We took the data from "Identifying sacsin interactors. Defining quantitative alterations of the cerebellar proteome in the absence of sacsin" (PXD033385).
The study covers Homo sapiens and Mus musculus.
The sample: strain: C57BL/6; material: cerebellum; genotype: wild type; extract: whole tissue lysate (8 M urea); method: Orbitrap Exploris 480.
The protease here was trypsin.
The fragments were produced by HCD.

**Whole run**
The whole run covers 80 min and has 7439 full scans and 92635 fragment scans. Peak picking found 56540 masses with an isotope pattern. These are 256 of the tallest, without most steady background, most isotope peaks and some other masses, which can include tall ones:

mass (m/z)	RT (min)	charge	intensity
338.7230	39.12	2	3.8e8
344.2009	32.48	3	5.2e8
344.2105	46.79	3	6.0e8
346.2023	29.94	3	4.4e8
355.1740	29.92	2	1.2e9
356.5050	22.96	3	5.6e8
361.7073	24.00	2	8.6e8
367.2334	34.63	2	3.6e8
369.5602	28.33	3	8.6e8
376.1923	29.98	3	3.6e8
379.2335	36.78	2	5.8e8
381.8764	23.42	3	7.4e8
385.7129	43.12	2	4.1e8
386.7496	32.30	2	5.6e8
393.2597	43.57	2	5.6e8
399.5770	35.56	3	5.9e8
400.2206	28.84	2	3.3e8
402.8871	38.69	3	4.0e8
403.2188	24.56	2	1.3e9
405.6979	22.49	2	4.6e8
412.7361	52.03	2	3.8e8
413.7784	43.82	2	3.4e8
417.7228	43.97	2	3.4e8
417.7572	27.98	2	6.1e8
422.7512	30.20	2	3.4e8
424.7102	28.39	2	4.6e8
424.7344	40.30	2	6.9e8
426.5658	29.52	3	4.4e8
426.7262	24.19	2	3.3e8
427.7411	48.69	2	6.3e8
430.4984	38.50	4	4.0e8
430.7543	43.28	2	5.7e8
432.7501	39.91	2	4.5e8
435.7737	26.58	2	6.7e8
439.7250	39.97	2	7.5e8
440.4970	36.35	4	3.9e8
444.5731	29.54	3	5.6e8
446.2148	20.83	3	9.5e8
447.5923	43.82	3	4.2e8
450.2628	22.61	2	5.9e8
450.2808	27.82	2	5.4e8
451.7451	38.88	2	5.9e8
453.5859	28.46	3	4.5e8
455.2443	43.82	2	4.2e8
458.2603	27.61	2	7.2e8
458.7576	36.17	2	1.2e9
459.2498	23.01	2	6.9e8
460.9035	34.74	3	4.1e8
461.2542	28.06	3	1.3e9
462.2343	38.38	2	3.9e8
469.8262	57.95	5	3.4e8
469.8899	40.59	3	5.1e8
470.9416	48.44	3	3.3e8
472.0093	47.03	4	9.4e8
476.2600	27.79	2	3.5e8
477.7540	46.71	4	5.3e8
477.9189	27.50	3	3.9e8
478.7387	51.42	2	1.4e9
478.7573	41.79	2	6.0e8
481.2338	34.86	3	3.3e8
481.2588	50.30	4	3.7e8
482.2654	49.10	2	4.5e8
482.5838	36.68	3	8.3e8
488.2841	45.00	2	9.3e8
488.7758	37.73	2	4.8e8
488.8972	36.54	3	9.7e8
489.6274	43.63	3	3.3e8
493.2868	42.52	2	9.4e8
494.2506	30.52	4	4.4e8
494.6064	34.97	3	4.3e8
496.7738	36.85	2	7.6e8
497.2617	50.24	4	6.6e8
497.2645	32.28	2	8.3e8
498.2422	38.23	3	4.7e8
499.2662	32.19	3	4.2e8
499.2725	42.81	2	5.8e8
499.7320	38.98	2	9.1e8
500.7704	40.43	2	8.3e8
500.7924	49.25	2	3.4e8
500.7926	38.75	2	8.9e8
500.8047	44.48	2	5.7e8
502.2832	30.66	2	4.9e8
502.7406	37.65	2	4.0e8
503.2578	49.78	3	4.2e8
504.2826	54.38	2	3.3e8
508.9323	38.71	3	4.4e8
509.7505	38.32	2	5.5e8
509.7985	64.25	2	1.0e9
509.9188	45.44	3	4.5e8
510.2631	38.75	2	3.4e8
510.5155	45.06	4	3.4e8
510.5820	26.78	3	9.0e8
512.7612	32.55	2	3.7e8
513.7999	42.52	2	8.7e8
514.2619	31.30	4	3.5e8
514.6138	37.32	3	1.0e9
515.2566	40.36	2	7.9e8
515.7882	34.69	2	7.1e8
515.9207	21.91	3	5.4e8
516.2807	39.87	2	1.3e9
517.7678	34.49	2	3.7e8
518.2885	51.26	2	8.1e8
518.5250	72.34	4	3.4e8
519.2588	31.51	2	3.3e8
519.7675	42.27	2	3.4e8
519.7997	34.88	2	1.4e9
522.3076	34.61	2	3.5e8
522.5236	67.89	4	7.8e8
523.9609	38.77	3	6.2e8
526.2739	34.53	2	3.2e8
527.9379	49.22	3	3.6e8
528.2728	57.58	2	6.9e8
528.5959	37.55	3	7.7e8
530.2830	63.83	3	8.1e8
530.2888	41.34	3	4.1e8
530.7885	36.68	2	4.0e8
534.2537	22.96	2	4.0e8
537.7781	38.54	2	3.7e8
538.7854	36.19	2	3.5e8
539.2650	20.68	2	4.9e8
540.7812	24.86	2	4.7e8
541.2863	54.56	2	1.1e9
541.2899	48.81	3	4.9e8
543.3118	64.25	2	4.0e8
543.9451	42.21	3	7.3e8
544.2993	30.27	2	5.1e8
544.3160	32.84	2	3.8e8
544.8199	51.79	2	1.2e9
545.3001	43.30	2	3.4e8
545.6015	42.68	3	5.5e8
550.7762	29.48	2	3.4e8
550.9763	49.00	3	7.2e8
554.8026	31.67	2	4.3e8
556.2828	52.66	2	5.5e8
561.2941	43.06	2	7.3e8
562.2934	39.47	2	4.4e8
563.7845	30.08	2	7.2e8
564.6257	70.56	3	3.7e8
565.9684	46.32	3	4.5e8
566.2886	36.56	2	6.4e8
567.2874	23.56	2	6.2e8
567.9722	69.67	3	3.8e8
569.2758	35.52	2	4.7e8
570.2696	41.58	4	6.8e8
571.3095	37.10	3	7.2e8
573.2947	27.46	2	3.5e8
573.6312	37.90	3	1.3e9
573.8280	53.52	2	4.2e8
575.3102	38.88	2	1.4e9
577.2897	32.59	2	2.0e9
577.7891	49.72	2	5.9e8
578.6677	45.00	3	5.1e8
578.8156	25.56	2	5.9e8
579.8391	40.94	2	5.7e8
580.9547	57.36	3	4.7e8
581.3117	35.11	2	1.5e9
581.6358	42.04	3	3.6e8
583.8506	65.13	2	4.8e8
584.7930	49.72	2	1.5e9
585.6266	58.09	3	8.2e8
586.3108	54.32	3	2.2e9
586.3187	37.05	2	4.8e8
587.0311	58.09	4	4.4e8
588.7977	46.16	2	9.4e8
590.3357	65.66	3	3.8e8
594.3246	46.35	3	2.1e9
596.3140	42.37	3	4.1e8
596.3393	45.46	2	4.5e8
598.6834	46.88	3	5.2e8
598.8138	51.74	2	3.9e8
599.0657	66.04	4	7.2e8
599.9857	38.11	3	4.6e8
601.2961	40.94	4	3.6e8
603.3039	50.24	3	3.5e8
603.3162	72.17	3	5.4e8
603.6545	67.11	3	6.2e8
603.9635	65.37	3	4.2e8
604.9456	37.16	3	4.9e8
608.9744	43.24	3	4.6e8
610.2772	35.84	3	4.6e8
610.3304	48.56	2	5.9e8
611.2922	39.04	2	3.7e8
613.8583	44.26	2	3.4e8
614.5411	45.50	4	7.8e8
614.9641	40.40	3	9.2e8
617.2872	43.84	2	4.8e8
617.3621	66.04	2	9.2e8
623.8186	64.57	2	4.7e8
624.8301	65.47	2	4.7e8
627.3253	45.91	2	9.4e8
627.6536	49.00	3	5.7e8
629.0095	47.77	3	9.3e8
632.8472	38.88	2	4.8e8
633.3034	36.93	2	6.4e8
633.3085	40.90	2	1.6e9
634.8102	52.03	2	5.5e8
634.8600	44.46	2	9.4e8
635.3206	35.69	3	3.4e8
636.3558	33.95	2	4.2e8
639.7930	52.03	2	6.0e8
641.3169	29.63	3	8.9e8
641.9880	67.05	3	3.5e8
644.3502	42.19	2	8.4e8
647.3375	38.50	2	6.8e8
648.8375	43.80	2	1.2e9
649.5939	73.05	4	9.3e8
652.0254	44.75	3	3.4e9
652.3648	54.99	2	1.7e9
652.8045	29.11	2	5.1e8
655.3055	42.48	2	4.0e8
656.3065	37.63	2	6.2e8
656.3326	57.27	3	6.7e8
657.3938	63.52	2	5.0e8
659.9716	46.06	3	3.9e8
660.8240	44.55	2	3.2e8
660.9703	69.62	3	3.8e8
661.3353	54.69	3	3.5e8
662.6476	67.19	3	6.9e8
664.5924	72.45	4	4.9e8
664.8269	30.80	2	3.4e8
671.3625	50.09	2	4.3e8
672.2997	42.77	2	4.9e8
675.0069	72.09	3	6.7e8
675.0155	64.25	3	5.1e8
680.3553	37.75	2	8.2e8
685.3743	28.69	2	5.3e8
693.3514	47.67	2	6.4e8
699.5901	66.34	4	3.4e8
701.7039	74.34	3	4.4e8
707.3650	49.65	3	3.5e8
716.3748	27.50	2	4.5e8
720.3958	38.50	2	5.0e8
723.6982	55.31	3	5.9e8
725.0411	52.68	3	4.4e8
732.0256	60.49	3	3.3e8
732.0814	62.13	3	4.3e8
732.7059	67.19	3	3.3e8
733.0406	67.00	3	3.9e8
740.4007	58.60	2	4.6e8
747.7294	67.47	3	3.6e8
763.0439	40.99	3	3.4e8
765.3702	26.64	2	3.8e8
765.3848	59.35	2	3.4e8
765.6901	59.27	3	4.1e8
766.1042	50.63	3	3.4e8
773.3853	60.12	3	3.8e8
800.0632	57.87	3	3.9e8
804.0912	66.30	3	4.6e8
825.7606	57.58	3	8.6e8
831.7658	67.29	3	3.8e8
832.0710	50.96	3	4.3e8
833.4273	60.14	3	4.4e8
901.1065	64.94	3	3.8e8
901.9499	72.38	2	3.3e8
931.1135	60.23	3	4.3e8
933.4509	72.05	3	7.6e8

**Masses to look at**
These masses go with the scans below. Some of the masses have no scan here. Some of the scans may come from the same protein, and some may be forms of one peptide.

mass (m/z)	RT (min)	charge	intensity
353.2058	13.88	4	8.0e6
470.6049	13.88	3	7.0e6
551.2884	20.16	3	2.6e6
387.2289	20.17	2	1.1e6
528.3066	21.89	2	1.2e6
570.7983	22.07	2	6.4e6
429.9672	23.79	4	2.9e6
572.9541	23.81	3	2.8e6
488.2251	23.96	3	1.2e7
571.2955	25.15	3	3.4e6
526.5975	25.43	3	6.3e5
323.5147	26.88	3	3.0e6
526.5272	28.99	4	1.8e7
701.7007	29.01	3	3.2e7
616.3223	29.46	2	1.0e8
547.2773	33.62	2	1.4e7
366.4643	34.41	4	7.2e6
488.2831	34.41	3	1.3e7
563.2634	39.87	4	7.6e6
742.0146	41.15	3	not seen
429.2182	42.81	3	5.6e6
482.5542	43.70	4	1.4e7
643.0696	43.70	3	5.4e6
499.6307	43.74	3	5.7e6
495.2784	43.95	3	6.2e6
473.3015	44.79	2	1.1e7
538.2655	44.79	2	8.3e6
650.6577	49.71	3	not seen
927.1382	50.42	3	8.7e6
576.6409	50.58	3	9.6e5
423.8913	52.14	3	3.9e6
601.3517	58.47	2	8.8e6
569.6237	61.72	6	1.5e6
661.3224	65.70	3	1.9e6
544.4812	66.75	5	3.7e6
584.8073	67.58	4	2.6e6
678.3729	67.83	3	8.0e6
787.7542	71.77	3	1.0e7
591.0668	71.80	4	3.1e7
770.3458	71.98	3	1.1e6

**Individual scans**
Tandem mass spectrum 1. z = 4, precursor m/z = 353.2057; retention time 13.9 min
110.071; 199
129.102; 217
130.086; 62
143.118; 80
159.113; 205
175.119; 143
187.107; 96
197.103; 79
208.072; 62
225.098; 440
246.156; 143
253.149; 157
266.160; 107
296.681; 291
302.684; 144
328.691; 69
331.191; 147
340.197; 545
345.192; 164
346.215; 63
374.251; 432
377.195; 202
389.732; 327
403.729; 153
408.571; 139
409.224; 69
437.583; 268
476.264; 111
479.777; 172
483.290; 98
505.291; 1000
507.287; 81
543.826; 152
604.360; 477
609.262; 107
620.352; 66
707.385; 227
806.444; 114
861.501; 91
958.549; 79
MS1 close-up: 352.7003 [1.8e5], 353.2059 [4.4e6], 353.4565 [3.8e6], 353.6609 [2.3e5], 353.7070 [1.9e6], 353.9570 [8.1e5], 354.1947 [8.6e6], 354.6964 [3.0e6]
Fragment matches: 374.251 = y3, 505.291 = y4, 253.149 = y4++, 604.360 = y5, 302.684 = y5++, 861.501 = y8, 958.549 = y9, 479.777 = y9++, 543.826 = y10++, 408.571 = y11+++, 437.583 = y12+++, 187.107 = b2, 806.444 = b8, 403.729 = b8++, 129.102 = y1-H2O, 130.086 = y1-NH3, 159.113 = a2, 197.103 = internal SH-CO, 225.098 = internal SH, 266.160 = internal HK, 110.071 = H immonium
Candidate peptides:
  VSHKPSGLVMARK: 0.99
From: Dual specificity mitogen-activated protein kinase kinase 1 (Map2k1, P31938)

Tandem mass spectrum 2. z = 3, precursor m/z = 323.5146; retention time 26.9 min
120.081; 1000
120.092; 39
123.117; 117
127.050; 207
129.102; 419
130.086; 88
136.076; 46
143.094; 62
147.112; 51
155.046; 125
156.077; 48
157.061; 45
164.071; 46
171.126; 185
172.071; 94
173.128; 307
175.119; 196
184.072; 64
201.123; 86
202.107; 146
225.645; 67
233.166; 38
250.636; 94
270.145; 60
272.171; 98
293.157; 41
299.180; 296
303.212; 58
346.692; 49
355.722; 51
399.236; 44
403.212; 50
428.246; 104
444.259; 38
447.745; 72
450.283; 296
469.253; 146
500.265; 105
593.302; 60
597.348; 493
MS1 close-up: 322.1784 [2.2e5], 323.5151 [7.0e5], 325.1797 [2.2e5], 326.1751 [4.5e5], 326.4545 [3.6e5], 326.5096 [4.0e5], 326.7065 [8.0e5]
Fragment matches: 147.112 = y1, 303.212 = y2, 450.283 = y3, 225.645 = y3++, 597.348 = y4, 299.180 = y4++, 355.722 = y5++, 399.236 = y6++, 172.071 = b2, 129.102 = y1-H2O, 130.086 = y1-NH3, 447.745 = y7-NH3++, 155.046 = b2-NH3, 173.128 = internal SL-CO, 201.123 = internal SL, 120.081 = F immonium
Candidate peptides:
  GNSLFFRK: 0.99
From: Mitochondrial carrier homolog 2 (Mtch2, Q791V5)

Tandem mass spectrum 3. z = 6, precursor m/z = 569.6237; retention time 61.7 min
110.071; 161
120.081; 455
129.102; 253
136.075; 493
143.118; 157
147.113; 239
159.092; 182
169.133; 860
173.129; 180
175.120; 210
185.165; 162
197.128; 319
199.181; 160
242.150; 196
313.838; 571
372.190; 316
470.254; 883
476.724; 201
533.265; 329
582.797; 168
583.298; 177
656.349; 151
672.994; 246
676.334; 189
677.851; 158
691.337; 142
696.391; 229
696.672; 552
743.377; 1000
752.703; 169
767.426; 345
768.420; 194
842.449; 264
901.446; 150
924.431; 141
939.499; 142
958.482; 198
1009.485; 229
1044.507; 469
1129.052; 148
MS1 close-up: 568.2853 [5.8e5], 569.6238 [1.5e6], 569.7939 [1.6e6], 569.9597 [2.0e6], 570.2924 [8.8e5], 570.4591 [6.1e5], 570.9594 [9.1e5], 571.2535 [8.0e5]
Fragment matches: 175.120 = y1, 656.349 = y6, 743.377 = y7, 372.190 = y7++, 842.449 = y8, 939.499 = y9, 470.254 = y9++, 313.838 = y9+++, 476.724 = b8++, 533.265 = b9++, 582.797 = b10++, 672.994 = b17+++, 1044.507 = b18++, 696.672 = b18+++, 1129.052 = b20-NH3++, 169.133 = internal VP-CO, 197.128 = internal VP, 110.071 = H immonium, 120.081 = F immonium, 159.092 = W immonium, 583.298 = b10++ M+1
Candidate peptides:
  WTNHRGAEIVADTFRDFAVSTVPVSGSSHLR: 0.90
From: Putative hydrolase DDAH2 (Ddah2, Q99LD8)

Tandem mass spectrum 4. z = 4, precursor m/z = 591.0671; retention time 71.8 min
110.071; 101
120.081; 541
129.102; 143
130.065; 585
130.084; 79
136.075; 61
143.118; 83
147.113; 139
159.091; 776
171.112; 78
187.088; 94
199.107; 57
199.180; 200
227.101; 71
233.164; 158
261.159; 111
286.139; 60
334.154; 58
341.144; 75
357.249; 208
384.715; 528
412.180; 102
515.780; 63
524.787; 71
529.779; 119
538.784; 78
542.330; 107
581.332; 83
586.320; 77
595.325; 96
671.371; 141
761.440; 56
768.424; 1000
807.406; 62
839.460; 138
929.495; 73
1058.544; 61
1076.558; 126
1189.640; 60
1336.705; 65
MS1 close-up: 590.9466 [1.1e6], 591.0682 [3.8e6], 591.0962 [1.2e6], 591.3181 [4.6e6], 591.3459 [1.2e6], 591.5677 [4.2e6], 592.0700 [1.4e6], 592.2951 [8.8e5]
Fragment matches: 147.113 = y1, 357.249 = y3, 542.330 = y5, 671.371 = y6, 768.424 = y7, 384.715 = y7++, 839.460 = y8, 929.495 = b8, 1076.558 = b9, 538.784 = b9++, 1189.640 = b10, 595.325 = b10++, 1336.705 = b11, 129.102 = y1-H2O, 130.084 = y1-NH3, 1058.544 = b9-H2O, 529.779 = b9-H2O++, 586.320 = b10-H2O++, 199.107 = internal PE-CO, 227.101 = internal PE, 233.164 = internal FI-CO, 261.159 = internal FI, 334.154 = internal FW, 341.144 = internal PEN, 412.180 = internal APEN, 120.081 = F immonium, 159.091 = W immonium
Candidate peptides:
  ESKKEDLVFIFWAPENAPLK: 0.99
From: Cofilin-1 (Cfl1, P18760)

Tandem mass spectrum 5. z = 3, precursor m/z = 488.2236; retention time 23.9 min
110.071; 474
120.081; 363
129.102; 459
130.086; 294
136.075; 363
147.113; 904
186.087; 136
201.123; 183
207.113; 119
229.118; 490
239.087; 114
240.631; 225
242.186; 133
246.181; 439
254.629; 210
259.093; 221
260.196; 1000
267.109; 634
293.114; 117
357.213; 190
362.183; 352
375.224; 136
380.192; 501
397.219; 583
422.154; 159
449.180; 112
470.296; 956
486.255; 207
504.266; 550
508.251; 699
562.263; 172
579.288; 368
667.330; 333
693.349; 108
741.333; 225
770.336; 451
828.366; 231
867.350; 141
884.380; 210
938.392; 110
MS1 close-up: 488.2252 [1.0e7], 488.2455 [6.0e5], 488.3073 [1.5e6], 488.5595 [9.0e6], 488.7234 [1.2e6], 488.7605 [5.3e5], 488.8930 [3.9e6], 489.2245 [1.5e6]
Fragment matches: 147.113 = y1, 246.181 = y2, 375.224 = y3, 504.266 = y4, 667.330 = y5, 770.336 = y6, 884.380 = y7, 267.109 = b2, 380.192 = b3, 508.251 = b4, 254.629 = b4++, 579.288 = b5, 129.102 = y1-H2O, 130.086 = y1-NH3, 357.213 = y3-H2O, 486.255 = y4-H2O, 867.350 = y7-NH3, 938.392 = y8-NH3, 362.183 = b3-H2O, 562.263 = b5-NH3, 186.087 = internal AN, 201.123 = internal EV-CO, 229.118 = internal EV, 259.093 = internal EE, 293.114 = internal YE, 422.154 = internal YEE, 110.071 = H immonium, 136.075 = Y immonium
Candidate peptides:
  HELQANCYEEVK: 0.99
From: Cofilin-1 (Cfl1, P18760)

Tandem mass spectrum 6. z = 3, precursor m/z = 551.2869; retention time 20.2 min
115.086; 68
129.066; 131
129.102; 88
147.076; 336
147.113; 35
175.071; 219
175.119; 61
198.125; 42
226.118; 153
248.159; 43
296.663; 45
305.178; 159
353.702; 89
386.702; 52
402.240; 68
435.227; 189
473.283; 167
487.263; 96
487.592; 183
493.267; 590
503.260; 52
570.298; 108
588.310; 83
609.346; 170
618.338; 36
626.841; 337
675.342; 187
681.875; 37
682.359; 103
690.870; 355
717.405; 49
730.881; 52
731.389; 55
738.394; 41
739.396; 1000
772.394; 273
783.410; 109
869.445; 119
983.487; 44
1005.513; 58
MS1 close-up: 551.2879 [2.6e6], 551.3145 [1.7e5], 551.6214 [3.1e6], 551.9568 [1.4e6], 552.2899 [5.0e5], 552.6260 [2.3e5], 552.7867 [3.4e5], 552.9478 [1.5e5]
Fragment matches: 175.119 = y1, 473.283 = y4, 588.310 = y5, 675.342 = y6, 772.394 = y7, 386.702 = y7++, 869.445 = y8, 435.227 = y8++, 983.487 = y9, 570.298 = y10++, 626.841 = y11++, 690.870 = y12++, 739.396 = y13++, 493.267 = y13+++, 175.071 = b2, 783.410 = b7, 682.359 = y12-NH3++, 730.881 = y13-NH3++, 147.076 = a2, 198.125 = internal PQ-CO, 226.118 = internal PQ, 609.346 = internal PQIRN
Candidate peptides:
  SSPQIRNPPSDAVQR: 0.99
From: Peripheral plasma membrane protein CASK (Cask, O70589)

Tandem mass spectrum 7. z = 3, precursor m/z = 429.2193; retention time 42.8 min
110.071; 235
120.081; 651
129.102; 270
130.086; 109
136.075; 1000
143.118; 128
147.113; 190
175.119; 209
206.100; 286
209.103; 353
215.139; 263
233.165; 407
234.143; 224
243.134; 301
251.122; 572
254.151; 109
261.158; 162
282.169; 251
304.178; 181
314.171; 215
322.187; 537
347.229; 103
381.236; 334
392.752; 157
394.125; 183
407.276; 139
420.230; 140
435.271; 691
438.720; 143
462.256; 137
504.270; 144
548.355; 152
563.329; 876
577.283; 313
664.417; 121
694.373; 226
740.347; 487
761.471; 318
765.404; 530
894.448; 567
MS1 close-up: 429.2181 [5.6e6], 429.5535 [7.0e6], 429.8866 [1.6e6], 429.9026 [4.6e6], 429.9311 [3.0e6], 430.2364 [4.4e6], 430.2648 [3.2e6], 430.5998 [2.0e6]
Fragment matches: 175.119 = y1, 563.329 = y4, 282.169 = y4++, 694.373 = y5, 765.404 = y6, 894.448 = y7, 504.270 = y8++, 438.720 = y7-H2O++, 251.122 = a2, 215.139 = internal LE-CO, 233.165 = internal FL-CO, 243.134 = internal LE, 261.158 = internal FL, 314.171 = internal LEA, 120.081 = F immonium, 136.075 = Y immonium
Candidate peptides:
  MFLEAMPYKR: 0.99
From: Rab5 GDP/GTP exchange factor (Rabgef1, Q9JM13)
Likely co-fragmented peptide: HALIIYDDLSK, charge 3, m/z 429.90; its peaks: 147.113 = y1, 209.103 = b2, 234.143 = y2, 322.187 = b3, 347.229 = y3, 435.271 = b4, 462.256 = y4, 548.355 = b5, 577.283 = y5, 740.347 = y6

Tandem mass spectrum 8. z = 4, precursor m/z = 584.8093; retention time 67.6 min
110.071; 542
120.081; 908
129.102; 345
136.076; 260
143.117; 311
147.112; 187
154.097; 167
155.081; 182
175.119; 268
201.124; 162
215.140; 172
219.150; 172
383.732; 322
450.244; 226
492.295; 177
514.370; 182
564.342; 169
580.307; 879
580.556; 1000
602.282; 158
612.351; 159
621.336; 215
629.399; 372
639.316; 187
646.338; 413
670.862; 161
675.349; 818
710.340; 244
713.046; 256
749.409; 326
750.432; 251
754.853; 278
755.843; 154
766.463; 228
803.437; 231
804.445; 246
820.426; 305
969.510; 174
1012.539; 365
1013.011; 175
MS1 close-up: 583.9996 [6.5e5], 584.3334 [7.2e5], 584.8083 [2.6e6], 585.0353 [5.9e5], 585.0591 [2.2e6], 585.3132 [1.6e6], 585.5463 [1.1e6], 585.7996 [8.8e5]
Fragment matches: 175.119 = y1, 514.370 = y4, 629.399 = y5, 766.463 = y6, 383.732 = y6++, 646.338 = y16+++, 675.349 = y17+++, 713.046 = y18+++, 639.316 = b12-H2O++, 580.307 = precursor-H2O++++, 580.556 = precursor-NH3++++, 201.124 = internal LS, 110.071 = H immonium, 120.081 = F immonium, 136.076 = Y immonium
Candidate peptides:
  QALSGFGYRLSDQFHDILIR: 0.90
From: Programmed cell death protein 6 (Pdcd6, P12815)

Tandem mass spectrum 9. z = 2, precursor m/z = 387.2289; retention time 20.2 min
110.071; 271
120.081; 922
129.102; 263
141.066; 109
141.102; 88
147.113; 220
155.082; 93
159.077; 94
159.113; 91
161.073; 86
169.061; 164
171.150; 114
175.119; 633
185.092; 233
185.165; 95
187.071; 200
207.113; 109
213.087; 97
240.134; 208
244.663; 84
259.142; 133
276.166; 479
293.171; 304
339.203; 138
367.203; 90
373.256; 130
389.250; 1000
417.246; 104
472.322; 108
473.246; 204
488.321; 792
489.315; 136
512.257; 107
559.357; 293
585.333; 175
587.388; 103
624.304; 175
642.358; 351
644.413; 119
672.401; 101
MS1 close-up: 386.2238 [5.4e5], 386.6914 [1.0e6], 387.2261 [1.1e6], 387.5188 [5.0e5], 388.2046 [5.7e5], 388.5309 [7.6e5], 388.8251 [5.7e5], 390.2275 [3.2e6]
Fragment matches: 175.119 = y1, 276.166 = y2, 389.250 = y3, 488.321 = y4, 244.663 = y4++, 587.388 = y5, 644.413 = y6, 187.071 = b2, 259.142 = y2-NH3, 169.061 = b2-H2O, 367.203 = b4-H2O, 159.077 = a2
Candidate peptides:
  EGVVITR: 0.99
From: N-acylethanolamine-hydrolyzing acid amidase (Naaa, Q9D7V9)

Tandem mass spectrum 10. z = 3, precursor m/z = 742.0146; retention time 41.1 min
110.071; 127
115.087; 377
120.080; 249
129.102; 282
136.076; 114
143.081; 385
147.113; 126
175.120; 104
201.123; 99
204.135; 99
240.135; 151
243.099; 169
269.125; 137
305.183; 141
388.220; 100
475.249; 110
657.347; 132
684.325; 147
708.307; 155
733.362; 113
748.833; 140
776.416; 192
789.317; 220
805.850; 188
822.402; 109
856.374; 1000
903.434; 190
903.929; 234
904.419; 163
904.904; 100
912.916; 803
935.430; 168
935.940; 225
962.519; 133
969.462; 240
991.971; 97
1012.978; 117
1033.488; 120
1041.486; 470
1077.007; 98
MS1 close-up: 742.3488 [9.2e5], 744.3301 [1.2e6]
Fragment matches: 147.113 = y1, 204.135 = y2, 305.183 = y3, 708.307 = y6, 805.850 = y13++, 856.374 = y14++, 912.916 = y15++, 969.462 = y16++, 1012.978 = y17++, 1041.486 = y18++, 1077.007 = y19++, 143.081 = b2, 129.102 = y1-H2O, 269.125 = b4-H2O, 115.087 = a2, 201.123 = internal SL
Candidate peptides:
  AAGSLLTDEC(cam)RTLQNC(cam)ETGK: 0.99
From: ADP-ribose glycohydrolase MACROD1 (Macrod1, Q922B1)

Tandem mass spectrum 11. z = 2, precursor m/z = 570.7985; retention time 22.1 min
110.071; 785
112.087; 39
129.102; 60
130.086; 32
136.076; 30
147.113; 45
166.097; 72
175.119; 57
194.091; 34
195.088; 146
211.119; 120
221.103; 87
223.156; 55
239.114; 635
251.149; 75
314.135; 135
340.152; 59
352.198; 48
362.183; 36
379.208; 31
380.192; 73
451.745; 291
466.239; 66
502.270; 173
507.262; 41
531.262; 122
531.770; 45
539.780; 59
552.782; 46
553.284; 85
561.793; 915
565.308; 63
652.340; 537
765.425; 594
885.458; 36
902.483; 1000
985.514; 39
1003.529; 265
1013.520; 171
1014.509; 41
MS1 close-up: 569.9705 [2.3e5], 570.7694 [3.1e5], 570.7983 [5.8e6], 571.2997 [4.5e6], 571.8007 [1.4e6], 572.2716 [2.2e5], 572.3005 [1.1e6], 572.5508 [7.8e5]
Fragment matches: 175.119 = y1, 379.208 = y3, 466.239 = y4, 565.308 = y5, 652.340 = y6, 765.425 = y7, 902.483 = y8, 451.745 = y8++, 1003.529 = y9, 502.270 = y9++, 239.114 = b2, 362.183 = y3-NH3, 885.458 = y8-NH3, 985.514 = y9-H2O, 221.103 = b2-H2O, 211.119 = a2, 561.793 = precursor-H2O++, 223.156 = internal HL-CO, 251.149 = internal HL, 352.198 = internal THL, 110.071 = H immonium, 112.087 = R-NH3 immonium
Candidate peptides:
  HTHLSVSFGR: 0.99
From: Immunoglobulin superfamily member 8 (Igsf8, Q8R366)

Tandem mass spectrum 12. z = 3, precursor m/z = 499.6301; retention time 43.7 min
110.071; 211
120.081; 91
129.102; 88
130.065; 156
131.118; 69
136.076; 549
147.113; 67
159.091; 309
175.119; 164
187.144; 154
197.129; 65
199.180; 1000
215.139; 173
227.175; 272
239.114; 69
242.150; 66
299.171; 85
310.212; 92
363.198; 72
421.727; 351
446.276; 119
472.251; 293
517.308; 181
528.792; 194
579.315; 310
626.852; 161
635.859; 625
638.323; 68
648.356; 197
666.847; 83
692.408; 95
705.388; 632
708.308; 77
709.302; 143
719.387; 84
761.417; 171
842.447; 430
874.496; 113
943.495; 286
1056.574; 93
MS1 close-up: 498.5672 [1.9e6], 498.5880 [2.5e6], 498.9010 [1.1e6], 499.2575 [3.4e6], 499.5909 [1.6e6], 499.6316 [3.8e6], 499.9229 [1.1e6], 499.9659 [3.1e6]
Fragment matches: 175.119 = y1, 363.198 = y3, 705.388 = y7, 842.447 = y8, 421.727 = y8++, 943.495 = y9, 472.251 = y9++, 1056.574 = y10, 528.792 = y10++, 579.315 = y11++, 635.859 = y12++, 227.175 = b2, 626.852 = y12-H2O++, 199.180 = a2, 187.144 = internal LT-CO, 197.129 = internal LT-H2O, 215.139 = internal LT, 239.114 = internal TH, 110.071 = H immonium
Candidate peptides:
  LILTLTHGSVVSTR: 0.99
From: Fatty acid-binding protein, heart (Fabp3, P11404)

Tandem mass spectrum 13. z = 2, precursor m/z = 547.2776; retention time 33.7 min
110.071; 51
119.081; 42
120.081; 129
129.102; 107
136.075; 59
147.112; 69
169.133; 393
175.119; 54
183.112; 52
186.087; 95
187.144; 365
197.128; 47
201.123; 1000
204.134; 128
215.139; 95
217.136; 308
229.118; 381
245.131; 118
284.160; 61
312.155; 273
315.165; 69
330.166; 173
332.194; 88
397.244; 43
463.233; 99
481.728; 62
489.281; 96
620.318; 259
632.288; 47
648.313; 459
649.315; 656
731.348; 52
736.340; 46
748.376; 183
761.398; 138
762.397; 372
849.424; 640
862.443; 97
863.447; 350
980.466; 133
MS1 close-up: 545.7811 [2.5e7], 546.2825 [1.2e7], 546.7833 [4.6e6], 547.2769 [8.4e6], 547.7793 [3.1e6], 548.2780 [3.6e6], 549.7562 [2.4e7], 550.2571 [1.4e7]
Fragment matches: 489.281 = y4, 620.318 = y5, 748.376 = y6, 849.424 = y7, 980.466 = y8, 245.131 = b2, 481.728 = b8++, 731.348 = y6-NH3, 217.136 = a2
Candidate peptides:
  LMTQMNSRL: 0.99
From: Hydroxysteroid dehydrogenase-like protein 2 (Hsdl2, Q2TPA8)

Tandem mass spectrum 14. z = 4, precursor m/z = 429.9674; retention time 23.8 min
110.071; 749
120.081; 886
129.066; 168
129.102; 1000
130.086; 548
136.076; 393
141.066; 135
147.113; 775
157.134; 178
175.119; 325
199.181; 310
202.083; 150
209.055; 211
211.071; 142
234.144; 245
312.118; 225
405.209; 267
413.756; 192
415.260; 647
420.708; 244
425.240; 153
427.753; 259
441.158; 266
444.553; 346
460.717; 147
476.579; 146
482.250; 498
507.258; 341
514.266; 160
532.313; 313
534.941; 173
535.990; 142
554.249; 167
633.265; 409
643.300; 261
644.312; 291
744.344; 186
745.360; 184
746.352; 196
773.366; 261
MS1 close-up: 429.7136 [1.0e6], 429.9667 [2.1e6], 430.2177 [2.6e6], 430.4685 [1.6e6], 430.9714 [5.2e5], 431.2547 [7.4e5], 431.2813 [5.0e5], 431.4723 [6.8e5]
Fragment matches: 147.113 = y1, 507.258 = y4, 644.312 = y5, 773.366 = y6, 460.717 = y7++, 444.553 = y11+++, 482.250 = y12+++, 534.941 = y14+++, 202.083 = b2, 129.102 = y1-H2O, 130.086 = y1-NH3, 110.071 = H immonium, 120.081 = F immonium
Candidate peptides:
  NSAIRPSAFEHTQMK: 0.99
From: B-cell receptor-associated protein 29 (Bcap29, Q61334)

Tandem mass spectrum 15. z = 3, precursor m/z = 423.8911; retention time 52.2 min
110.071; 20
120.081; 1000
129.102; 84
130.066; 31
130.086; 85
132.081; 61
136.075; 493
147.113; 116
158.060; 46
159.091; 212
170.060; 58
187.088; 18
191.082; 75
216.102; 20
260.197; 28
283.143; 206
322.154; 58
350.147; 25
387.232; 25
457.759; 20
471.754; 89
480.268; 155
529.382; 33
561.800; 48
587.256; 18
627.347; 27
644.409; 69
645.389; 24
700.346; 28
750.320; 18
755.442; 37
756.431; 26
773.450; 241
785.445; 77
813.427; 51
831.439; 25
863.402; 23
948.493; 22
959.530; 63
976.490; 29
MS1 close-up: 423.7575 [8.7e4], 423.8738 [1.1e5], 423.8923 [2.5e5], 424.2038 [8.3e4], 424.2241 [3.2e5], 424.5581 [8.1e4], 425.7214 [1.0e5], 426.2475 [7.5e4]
Fragment matches: 147.113 = y1, 260.197 = y2, 529.382 = y4, 644.409 = y5, 773.450 = y6, 387.232 = y6++, 959.530 = y7, 480.268 = y7++, 561.800 = y8++, 129.102 = y1-H2O, 130.086 = y1-NH3, 755.442 = y6-H2O, 756.431 = y6-NH3, 471.754 = y7-NH3++, 283.143 = a2, 322.154 = internal YW-CO, 350.147 = internal YW, 587.256 = internal WEDR, 120.081 = F immonium, 136.075 = Y immonium, 159.091 = W immonium
Candidate peptides:
  FYWEDRLLK: 0.99
From: Beta-galactosidase (Glb1, P23780)

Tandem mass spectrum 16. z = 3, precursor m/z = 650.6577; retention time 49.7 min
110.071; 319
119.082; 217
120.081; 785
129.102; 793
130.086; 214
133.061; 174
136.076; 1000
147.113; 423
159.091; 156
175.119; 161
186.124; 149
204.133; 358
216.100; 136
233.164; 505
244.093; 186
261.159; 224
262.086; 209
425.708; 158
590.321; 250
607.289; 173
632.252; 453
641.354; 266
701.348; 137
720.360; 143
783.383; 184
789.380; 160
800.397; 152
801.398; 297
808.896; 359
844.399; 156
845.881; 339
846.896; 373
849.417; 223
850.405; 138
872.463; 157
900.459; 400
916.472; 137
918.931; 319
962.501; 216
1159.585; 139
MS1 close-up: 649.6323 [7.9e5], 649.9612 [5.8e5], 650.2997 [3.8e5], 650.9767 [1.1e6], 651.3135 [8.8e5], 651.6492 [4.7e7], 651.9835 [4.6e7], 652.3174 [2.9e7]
Fragment matches: 147.113 = y1, 204.133 = y2, 916.472 = y8, 1159.585 = y10, 701.348 = y12++, 808.896 = y14++, 918.931 = y16++, 129.102 = y1-H2O, 130.086 = y1-NH3, 186.124 = y2-H2O, 800.397 = y14-NH3++, 110.071 = H immonium, 136.076 = Y immonium
Candidate peptides:
  LGYSQEIENHYIEGLGK: 0.90
From: NACHT and WD repeat domain-containing protein 2 (Nwd2, Q6P5U7)

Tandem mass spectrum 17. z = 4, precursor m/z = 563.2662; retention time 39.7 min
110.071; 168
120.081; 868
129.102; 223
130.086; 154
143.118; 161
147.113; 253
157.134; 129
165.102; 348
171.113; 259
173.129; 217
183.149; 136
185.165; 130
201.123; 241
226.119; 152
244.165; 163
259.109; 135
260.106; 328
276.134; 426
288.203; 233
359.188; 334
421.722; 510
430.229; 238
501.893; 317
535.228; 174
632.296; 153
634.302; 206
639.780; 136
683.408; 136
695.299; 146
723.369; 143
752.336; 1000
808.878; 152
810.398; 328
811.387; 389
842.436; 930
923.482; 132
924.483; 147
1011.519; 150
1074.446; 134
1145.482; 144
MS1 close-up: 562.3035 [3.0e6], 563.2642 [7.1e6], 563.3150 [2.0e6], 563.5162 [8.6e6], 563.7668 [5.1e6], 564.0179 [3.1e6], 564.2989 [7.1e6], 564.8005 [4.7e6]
Fragment matches: 147.113 = y1, 359.188 = y3, 430.229 = y4, 639.780 = y12++, 752.336 = y14++, 501.893 = y14+++, 808.878 = y15++, 276.134 = b2, 535.228 = b4, 634.302 = b5, 129.102 = y1-H2O, 130.086 = y1-NH3, 695.299 = y13-NH3++, 259.109 = b2-NH3, 143.118 = internal AV-CO, 171.113 = internal AV, 226.119 = internal PQ, 260.106 = internal QM, 110.071 = H immonium, 120.081 = F immonium
Candidate peptides:
  FQMQVLPQCGHAVHEDAPDK: 0.90
From: Protein phosphatase methylesterase 1 (Ppme1, Q8BVQ5)

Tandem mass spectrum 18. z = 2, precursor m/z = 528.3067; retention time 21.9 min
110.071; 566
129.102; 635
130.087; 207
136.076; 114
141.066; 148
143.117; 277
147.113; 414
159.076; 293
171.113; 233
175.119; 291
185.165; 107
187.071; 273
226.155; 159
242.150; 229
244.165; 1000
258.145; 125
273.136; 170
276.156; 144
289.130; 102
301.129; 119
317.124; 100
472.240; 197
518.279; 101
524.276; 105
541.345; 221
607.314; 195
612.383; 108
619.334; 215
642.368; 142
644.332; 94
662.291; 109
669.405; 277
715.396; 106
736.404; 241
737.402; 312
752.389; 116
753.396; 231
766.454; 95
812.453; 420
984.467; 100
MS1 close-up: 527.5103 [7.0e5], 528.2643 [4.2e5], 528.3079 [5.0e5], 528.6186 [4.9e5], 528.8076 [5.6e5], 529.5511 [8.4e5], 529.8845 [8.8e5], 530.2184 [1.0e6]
Fragment matches: 147.113 = y1, 244.165 = y2, 715.396 = y6, 171.113 = b2, 242.150 = b3, 812.453 = b8, 129.102 = y1-H2O, 130.087 = y1-NH3, 226.155 = b5-H2O++, 143.117 = a2, 472.240 = internal KVED
Candidate peptides:
  GLAVKVEDPK: 0.99
From: ADP-ribose glycohydrolase MACROD1 (Macrod1, Q922B1)

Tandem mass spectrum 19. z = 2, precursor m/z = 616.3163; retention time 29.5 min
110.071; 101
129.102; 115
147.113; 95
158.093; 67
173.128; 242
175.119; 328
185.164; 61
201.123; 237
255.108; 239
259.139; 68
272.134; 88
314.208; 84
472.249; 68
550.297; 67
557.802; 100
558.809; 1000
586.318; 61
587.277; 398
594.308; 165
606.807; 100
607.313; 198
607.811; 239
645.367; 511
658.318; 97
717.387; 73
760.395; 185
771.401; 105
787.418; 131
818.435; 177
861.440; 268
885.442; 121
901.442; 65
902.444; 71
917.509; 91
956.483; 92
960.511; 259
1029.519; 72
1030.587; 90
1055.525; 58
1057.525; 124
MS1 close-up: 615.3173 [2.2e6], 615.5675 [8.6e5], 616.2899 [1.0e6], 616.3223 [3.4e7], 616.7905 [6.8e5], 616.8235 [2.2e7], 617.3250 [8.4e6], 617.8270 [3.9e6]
Fragment matches: 175.119 = y1, 472.249 = y4, 587.277 = y5, 645.367 = b5, 760.395 = b6, 1057.525 = b9, 158.093 = y1-NH3, 1029.519 = a9, 607.313 = precursor-H2O++, 607.811 = precursor-NH3++
Candidate peptides:
  RMLMLDPAER: 0.60
From: Peripheral plasma membrane protein CASK (Cask, O70589), if the peptide is right

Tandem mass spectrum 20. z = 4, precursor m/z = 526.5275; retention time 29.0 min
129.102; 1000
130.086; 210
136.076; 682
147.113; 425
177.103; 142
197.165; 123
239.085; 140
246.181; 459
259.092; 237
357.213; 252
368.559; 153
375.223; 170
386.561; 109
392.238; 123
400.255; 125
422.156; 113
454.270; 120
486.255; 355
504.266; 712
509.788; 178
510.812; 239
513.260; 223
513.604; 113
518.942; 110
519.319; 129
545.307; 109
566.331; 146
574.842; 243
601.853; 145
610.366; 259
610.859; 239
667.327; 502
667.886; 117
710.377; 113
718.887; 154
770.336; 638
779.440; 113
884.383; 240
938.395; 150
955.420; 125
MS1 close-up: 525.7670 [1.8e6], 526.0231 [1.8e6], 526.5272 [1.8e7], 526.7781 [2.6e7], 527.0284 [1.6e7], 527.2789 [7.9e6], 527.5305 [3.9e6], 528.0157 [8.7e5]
Against scan 5, this peptide measures about 640.43 Da heavier. The peaks in common include scan 5's y1, y2, y3, y4, y5, y6 and y7. Moved by the same mass, divided by the ion's charge: that scan's b4++ to 574.842 (b10++ here).
Fragment matches: 147.113 = y1, 246.181 = y2, 375.223 = y3, 504.266 = y4, 667.327 = y5, 770.336 = y6, 884.383 = y7, 955.420 = y8, 400.255 = b4, 454.270 = b8++, 510.812 = b9++, 574.842 = b10++, 610.366 = b11++, 718.887 = b13++, 129.102 = y1-H2O, 130.086 = y1-NH3, 357.213 = y3-H2O, 486.255 = y4-H2O, 938.395 = y8-NH3, 566.331 = b10-NH3++, 601.853 = b11-NH3++, 710.377 = b13-NH3++, 259.092 = internal EE, 422.156 = internal YEE, 136.076 = Y immonium
Candidate peptides:
  KLTGIKHELQANCYEEVK: 0.99
From: Cofilin-1 (Cfl1, P18760)

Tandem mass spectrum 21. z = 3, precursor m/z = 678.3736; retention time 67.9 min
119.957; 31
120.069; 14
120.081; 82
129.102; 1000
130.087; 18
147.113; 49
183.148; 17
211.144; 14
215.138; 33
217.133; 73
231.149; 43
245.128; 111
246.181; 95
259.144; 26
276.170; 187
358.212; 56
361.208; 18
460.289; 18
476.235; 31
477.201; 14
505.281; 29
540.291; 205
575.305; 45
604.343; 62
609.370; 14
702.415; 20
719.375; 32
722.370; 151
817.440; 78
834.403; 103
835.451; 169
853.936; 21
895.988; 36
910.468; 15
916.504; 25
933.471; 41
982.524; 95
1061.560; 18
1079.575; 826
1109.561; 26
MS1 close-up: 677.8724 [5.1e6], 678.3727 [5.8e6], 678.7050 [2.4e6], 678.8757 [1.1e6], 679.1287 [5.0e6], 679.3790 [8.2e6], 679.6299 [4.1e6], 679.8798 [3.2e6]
Fragment matches: 460.289 = y4, 702.415 = y6, 817.440 = y7, 916.504 = y8, 895.988 = y16++, 609.370 = b5, 835.451 = b15-NH3++, 215.138 = a2
Candidate peptides:
  ELPRIPPENAVDEILTAR: 0.90
From: Phosphoprotein associated with glycosphingolipid-enriched microdomains 1 (Pag1, Q3U1F9)

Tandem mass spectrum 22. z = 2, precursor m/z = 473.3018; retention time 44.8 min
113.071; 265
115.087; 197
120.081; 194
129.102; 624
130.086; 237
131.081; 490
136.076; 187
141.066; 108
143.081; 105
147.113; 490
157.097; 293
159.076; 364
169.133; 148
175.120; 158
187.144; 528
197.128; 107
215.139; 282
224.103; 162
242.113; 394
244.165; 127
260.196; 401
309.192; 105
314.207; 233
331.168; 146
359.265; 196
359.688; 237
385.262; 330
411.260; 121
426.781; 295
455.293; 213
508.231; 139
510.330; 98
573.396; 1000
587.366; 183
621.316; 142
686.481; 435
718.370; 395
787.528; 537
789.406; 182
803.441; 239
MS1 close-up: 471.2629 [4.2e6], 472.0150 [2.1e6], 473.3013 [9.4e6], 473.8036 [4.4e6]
Fragment matches: 147.113 = y1, 260.196 = y2, 359.265 = y3, 573.396 = y5, 686.481 = y6, 787.528 = y7, 159.076 = b2, 129.102 = y1-H2O, 130.086 = y1-NH3, 385.262 = y7-H2O++, 141.066 = b2-H2O, 242.113 = b3-H2O, 131.081 = a2, 187.144 = internal TI-CO, 197.128 = internal TI-H2O, 215.139 = internal TI, 314.207 = internal TLV
Candidate peptides:
  GTTITLVLK: 0.99
From: Endoplasmin (Hsp90b1, P08113)

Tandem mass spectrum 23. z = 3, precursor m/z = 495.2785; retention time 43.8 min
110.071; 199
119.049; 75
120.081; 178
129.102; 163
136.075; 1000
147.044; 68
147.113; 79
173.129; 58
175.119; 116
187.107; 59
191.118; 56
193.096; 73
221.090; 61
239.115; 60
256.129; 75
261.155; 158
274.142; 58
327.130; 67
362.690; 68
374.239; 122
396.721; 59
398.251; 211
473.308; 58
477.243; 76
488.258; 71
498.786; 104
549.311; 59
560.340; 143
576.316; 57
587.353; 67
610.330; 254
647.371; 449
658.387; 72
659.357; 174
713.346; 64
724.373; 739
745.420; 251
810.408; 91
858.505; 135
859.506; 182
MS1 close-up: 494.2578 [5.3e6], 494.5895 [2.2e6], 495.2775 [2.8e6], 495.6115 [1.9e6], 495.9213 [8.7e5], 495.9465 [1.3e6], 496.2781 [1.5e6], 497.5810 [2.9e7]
Fragment matches: 147.113 = y1, 261.155 = y2, 374.239 = y3, 473.308 = y4, 560.340 = y5, 647.371 = y6, 398.251 = b4, 610.330 = b6, 724.373 = b7, 362.690 = b7++, 129.102 = y1-H2O, 191.118 = b4-NH3++, 327.130 = internal PDN
Candidate peptides:
  ARGLPDNISSVLNK: 0.99
From: UTP--glucose-1-phosphate uridylyltransferase (Ugp2, Q91ZJ5)
Likely co-fragmented peptide: YGYTHLSAGELLR, charge 3, m/z 493.92; its peaks: 175.119 = y1, 221.090 = b2, 587.353 = y5, 658.387 = y6, 745.420 = y7, 858.505 = y8

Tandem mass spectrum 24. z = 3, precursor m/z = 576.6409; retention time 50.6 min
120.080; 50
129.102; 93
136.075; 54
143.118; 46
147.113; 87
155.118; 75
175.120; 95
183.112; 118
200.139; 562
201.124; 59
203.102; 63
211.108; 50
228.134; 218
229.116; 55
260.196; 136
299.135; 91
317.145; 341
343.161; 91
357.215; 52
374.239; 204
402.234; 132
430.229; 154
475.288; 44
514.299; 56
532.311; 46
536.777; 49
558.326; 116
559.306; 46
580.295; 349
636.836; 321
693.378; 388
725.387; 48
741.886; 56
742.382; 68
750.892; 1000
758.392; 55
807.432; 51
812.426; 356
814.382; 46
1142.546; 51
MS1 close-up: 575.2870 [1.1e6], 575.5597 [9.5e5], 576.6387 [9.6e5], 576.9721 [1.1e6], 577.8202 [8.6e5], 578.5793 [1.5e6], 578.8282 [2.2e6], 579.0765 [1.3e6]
Fragment matches: 175.120 = y1, 536.777 = y8++, 580.295 = y9++, 636.836 = y10++, 693.378 = y11++, 750.892 = y12++, 807.432 = y13++, 228.134 = b2, 343.161 = b3, 814.382 = y6-NH3, 1142.546 = y9-NH3, 741.886 = y12-H2O++, 742.382 = y12-NH3++, 211.108 = b2-NH3, 200.139 = a2, 183.112 = internal LS-H2O, 201.124 = internal LS
Candidate peptides:
  NLDLLSQLNERQER: 0.99
From: Rab5 GDP/GTP exchange factor (Rabgef1, Q9JM13)

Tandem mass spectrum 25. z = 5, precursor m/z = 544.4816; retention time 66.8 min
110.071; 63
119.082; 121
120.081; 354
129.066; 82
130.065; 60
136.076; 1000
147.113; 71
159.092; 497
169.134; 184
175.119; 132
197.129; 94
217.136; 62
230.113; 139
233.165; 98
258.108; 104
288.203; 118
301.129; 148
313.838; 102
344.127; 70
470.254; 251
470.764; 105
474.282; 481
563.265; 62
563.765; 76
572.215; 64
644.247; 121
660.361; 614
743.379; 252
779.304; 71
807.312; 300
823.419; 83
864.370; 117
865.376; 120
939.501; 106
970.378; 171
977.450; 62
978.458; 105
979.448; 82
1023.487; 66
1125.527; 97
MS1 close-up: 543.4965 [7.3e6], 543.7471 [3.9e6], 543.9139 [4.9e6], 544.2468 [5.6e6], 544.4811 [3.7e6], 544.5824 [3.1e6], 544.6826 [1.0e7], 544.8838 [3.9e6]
Relative to scan 3, the neutral mass is about 694.33 Da lighter. Shared peaks include that scan's y1, y7, y9 and y9+++.
Fragment matches: 175.119 = y1, 288.203 = y2, 743.379 = y7, 939.501 = y9, 313.838 = y9+++, 129.066 = b2, 258.108 = b3, 230.113 = a3, 110.071 = H immonium, 120.081 = F immonium
Candidate peptides:
  GAEIVADTFRDFAVSTVPVSGSSHLR: 0.90
From: Putative hydrolase DDAH2 (Ddah2, Q99LD8)
Likely co-fragmented peptide: YHPMDYYWWLR, charge 3, m/z 543.92; its peaks: 301.129 = b2, 474.282 = y3, 644.247 = b5, 660.361 = y4, 807.312 = b6, 823.419 = y5, 970.378 = b7

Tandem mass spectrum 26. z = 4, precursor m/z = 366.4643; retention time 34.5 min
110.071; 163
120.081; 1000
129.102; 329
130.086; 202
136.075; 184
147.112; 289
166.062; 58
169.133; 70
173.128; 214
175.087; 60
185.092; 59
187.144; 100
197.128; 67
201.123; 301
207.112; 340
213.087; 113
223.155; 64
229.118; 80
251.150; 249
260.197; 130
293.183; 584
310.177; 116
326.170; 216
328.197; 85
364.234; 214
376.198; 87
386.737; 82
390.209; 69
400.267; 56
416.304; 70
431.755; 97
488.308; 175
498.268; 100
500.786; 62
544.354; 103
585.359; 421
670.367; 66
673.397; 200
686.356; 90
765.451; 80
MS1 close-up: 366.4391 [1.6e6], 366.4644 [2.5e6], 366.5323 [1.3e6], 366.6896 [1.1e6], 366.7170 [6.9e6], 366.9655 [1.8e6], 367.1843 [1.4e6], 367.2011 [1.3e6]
Fragment matches: 147.112 = y1, 544.354 = y4, 673.397 = y5, 386.737 = y6++, 251.150 = b2, 364.234 = b3, 129.102 = y1-H2O, 130.086 = y1-NH3, 328.197 = y5-H2O++, 223.155 = a2, 110.071 = H immonium
Candidate peptides:
  IHLPETVEQLRK: 0.98
From: Peripheral plasma membrane protein CASK (Cask, O70589)

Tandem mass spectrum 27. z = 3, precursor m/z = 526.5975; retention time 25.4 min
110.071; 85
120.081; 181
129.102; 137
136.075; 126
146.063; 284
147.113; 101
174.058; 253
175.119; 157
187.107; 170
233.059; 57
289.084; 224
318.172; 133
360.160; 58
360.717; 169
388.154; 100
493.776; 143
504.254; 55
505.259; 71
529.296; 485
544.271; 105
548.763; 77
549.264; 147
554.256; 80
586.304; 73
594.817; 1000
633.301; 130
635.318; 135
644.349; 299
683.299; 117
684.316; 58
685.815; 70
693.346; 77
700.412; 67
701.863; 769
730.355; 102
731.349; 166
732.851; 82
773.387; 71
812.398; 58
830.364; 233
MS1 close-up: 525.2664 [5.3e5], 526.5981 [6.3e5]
Fragment matches: 175.119 = y1, 554.256 = y4, 683.299 = y5, 830.364 = y6, 732.851 = y11++, 318.172 = b5++, 504.254 = b8-NH3++, 110.071 = H immonium, 120.081 = F immonium, 136.075 = Y immonium
Candidate peptides:
  LHRNNIFEESYR: 0.99
From: E3 ubiquitin-protein ligase NEDD4-like (Nedd4l, Q8CFI0)

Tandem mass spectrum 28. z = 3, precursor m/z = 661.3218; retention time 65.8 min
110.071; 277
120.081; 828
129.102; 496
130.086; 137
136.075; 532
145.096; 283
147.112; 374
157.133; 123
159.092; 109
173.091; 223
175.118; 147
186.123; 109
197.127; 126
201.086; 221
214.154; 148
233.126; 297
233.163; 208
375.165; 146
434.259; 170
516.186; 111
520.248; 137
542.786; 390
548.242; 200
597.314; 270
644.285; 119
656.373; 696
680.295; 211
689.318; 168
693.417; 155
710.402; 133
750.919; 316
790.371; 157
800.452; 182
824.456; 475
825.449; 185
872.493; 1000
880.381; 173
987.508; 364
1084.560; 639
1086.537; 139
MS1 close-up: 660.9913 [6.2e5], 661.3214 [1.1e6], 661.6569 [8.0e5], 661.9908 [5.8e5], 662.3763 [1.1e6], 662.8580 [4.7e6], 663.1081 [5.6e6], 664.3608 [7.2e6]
Fragment matches: 147.112 = y1, 434.259 = y4, 597.314 = y5, 710.402 = y6, 824.456 = y7, 987.508 = y8, 1084.560 = y9, 542.786 = y9++, 173.091 = b2, 129.102 = y1-H2O, 130.086 = y1-NH3, 680.295 = b7-H2O, 880.381 = b9-H2O, 145.096 = a2, 201.086 = internal AE, 375.165 = internal PYN, 120.081 = F immonium, 136.075 = Y immonium
Candidate peptides:
  TATGYGFAEPYNLYSSLK: 0.90
From: Phosphatidylinositol 3-kinase regulatory subunit alpha (Pik3r1, P26450)

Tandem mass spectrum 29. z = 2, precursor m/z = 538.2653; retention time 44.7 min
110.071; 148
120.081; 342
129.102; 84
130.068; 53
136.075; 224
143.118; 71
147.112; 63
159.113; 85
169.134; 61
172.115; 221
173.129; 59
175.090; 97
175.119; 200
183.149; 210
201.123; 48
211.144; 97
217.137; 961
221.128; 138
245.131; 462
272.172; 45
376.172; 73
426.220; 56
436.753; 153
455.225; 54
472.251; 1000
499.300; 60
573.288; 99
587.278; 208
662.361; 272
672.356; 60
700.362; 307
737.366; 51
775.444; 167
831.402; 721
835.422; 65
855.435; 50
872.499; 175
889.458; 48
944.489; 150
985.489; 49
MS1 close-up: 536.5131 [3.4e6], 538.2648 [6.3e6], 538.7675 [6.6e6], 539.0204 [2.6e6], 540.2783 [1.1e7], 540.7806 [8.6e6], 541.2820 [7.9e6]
Fragment matches: 175.119 = y1, 472.251 = y4, 587.278 = y5, 700.362 = y6, 831.402 = y7, 944.489 = y8, 245.131 = b2, 376.172 = b3, 455.225 = y4-NH3, 217.137 = a2
Candidate peptides:
  MLMLDPAER: 0.99
From: Peripheral plasma membrane protein CASK (Cask, O70589)

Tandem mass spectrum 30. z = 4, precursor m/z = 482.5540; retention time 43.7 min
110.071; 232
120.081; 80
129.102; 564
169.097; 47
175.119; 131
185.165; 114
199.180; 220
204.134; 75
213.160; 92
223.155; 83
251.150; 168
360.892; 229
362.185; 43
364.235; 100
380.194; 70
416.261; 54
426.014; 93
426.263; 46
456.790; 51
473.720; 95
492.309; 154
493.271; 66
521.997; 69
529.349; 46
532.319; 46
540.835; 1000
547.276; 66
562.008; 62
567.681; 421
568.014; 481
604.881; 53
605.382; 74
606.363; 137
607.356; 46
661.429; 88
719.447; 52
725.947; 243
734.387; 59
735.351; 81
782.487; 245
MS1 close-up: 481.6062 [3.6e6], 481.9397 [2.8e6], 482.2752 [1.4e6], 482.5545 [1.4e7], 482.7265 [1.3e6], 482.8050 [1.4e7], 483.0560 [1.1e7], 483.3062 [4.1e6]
Fragment matches: 175.119 = y1, 529.349 = y4, 456.790 = y7++, 492.309 = y8++, 540.835 = y9++, 360.892 = y9+++, 604.881 = y10++, 661.429 = y11++, 725.947 = y12++, 782.487 = y13++, 521.997 = y13+++, 567.681 = y14+++, 426.014 = y14++++, 605.382 = y15+++, 364.235 = b3, 606.363 = b5, 719.447 = b6, 532.319 = y9-NH3++, 199.180 = a2, 169.097 = internal PA, 223.155 = internal IH-CO, 251.150 = internal IH, 362.185 = internal HLE-H2O, 380.194 = internal HLE, 110.071 = H immonium, 426.263 = y14++++ M+1, 568.014 = y14+++ M+1
Candidate peptides:
  LIHLEIKPAIRNQIIR: 0.99
From: Dual specificity mitogen-activated protein kinase kinase 1 (Map2k1, P31938) (or a close relative)

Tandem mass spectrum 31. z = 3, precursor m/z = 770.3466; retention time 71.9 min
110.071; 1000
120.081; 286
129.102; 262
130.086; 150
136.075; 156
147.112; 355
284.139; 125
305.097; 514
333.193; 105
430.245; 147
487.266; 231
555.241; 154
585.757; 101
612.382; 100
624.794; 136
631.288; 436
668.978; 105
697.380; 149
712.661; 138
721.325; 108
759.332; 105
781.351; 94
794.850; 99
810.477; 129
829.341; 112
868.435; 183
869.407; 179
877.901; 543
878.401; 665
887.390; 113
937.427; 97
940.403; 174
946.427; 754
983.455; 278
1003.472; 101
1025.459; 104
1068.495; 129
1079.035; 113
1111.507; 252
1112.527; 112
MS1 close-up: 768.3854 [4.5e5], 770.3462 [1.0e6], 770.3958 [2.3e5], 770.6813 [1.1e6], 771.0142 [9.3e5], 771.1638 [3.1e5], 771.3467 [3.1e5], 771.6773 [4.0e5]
Fragment matches: 147.112 = y1, 333.193 = y2, 430.245 = y3, 487.266 = y4, 868.435 = y7, 983.455 = y8, 1111.507 = y9, 624.794 = y10++, 877.901 = y15++, 946.427 = y16++, 631.288 = y16+++, 668.978 = y17+++, 1068.495 = y18++, 712.661 = y18+++, 305.097 = b2, 555.241 = b4, 759.332 = b6, 887.390 = b7, 940.403 = b16++, 129.102 = y1-H2O, 130.086 = y1-NH3, 937.427 = y16-H2O++, 829.341 = b14-H2O++, 284.139 = internal PW, 110.071 = H immonium, 120.081 = F immonium, 878.401 = y15++ M+1
Candidate peptides:
  (ac)-MMIHGFQSSHQDFSFGPWK: 0.99
From: TIP41-like protein (Tiprl, Q8BH58)

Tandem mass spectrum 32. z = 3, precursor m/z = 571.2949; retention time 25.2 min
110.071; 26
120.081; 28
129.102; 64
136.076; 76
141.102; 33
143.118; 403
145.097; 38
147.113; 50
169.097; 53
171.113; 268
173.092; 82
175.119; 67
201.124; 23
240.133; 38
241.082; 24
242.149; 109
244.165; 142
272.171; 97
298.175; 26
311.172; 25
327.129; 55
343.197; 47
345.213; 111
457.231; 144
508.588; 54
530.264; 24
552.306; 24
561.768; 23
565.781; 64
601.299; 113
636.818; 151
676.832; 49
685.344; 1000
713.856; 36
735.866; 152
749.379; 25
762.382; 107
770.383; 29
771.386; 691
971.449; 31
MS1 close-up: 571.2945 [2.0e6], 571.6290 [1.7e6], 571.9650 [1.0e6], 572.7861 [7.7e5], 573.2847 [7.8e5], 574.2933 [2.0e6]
Fragment matches: 175.119 = y1, 530.264 = y9++, 565.781 = y10++, 601.299 = y11++, 636.818 = y12++, 685.344 = y13++, 735.866 = y14++, 771.386 = y15++, 171.113 = b2, 242.149 = b3, 343.197 = b4, 770.383 = y6-H2O, 971.449 = y8-NH3, 676.832 = y13-NH3++, 762.382 = y15-H2O++, 143.118 = a2, 141.102 = internal PA-CO, 145.097 = internal AT-CO, 169.097 = internal PA, 173.092 = internal AT, 240.133 = internal PAA, 311.172 = internal PAAA
Candidate peptides:
  AVATPAAAAAEEERQAR: 0.99
From: Large neutral amino acids transporter small subunit 1 (Slc7a5, Q9Z127)

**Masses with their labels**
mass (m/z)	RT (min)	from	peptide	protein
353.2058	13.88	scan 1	VSHKPSGLVMARK	Map2k1
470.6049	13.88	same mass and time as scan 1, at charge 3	VSHKPSGLVMARK	Map2k1
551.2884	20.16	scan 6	SSPQIRNPPSDAVQR	Cask
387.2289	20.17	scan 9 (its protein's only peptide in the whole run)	EGVVITR	Naaa (rests on one peptide)
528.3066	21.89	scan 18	GLAVKVEDPK	Macrod1
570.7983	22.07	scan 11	HTHLSVSFGR	Igsf8
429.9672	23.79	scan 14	NSAIRPSAFEHTQMK	Bcap29
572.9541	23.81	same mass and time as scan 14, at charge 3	NSAIRPSAFEHTQMK	Bcap29
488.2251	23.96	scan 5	HELQANCYEEVK	Cfl1
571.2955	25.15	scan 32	AVATPAAAAAEEERQAR	Slc7a5
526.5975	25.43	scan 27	LHRNNIFEESYR	Nedd4l
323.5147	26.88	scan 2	GNSLFFRK	Mtch2
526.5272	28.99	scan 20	KLTGIKHELQANCYEEVK	Cfl1
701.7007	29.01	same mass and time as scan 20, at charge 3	KLTGIKHELQANCYEEVK	Cfl1
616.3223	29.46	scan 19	RMLMLDPAER (uncertain)	Cask, if the peptide is right
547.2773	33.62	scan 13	LMTQMNSRL	Hsdl2
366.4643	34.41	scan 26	IHLPETVEQLRK	Cask
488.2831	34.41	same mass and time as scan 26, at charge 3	IHLPETVEQLRK	Cask
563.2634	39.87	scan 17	FQMQVLPQCGHAVHEDAPDK	Ppme1
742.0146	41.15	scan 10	AAGSLLTDEC(cam)RTLQNC(cam)ETGK	Macrod1
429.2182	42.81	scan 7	MFLEAMPYKR	Rabgef1
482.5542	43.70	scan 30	LIHLEIKPAIRNQIIR	Map2k1 (or a close relative)
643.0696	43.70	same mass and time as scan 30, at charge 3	LIHLEIKPAIRNQIIR	Map2k1 (or a close relative)
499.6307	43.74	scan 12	LILTLTHGSVVSTR	Fabp3
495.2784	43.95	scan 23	ARGLPDNISSVLNK	Ugp2
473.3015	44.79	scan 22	GTTITLVLK	Hsp90b1
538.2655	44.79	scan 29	MLMLDPAER	Cask
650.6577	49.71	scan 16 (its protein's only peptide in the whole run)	LGYSQEIENHYIEGLGK	Nwd2 (rests on one peptide)
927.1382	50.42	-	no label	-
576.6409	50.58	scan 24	NLDLLSQLNERQER	Rabgef1
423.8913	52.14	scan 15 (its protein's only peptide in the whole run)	FYWEDRLLK	Glb1 (rests on one peptide)
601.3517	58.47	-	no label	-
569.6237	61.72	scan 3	WTNHRGAEIVADTFRDFAVSTVPVSGSSHLR	Ddah2
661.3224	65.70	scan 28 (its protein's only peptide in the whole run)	TATGYGFAEPYNLYSSLK	Pik3r1 (rests on one peptide)
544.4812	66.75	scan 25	GAEIVADTFRDFAVSTVPVSGSSHLR	Ddah2
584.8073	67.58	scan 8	QALSGFGYRLSDQFHDILIR	Pdcd6
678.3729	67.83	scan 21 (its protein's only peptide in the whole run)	ELPRIPPENAVDEILTAR	Pag1 (rests on one peptide)
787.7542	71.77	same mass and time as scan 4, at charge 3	ESKKEDLVFIFWAPENAPLK	Cfl1
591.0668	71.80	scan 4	ESKKEDLVFIFWAPENAPLK	Cfl1
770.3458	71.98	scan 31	(ac)-MMIHGFQSSHQDFSFGPWK	Tiprl

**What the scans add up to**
- Scans 1 and 30: 2 peptides of Dual specificity mitogen-activated protein kinase kinase 1 (Map2k1, P31938). These scans cover residues 85-113 of its 393 residues. 1 of the peptides could also come from a close relative.
- Scans 3 and 25: 2 peptides of Putative hydrolase DDAH2 (Ddah2, Q99LD8). These scans cover residues 143-173 of its 285 residues.
- Scans 4, 5 and 20: 3 peptides of Cofilin-1 (Cfl1, P18760). These scans cover residues 93-112 and 127-144 of its 166 residues.
- Scans 6, 26 and 29: 3 peptides of Peripheral plasma membrane protein CASK (Cask, O70589). These scans cover residues 256-264, 286-297 and 394-408 of its 926 residues. Scan 19 may belong here too.
- Scans 7 and 24: 2 peptides of Rab5 GDP/GTP exchange factor (Rabgef1, Q9JM13). These scans cover residues 162-171 and 413-426 of its 491 residues.
- Scans 10 and 18: 2 peptides of ADP-ribose glycohydrolase MACROD1 (Macrod1, Q922B1). These scans cover residues 132-141 and 188-207 of its 323 residues.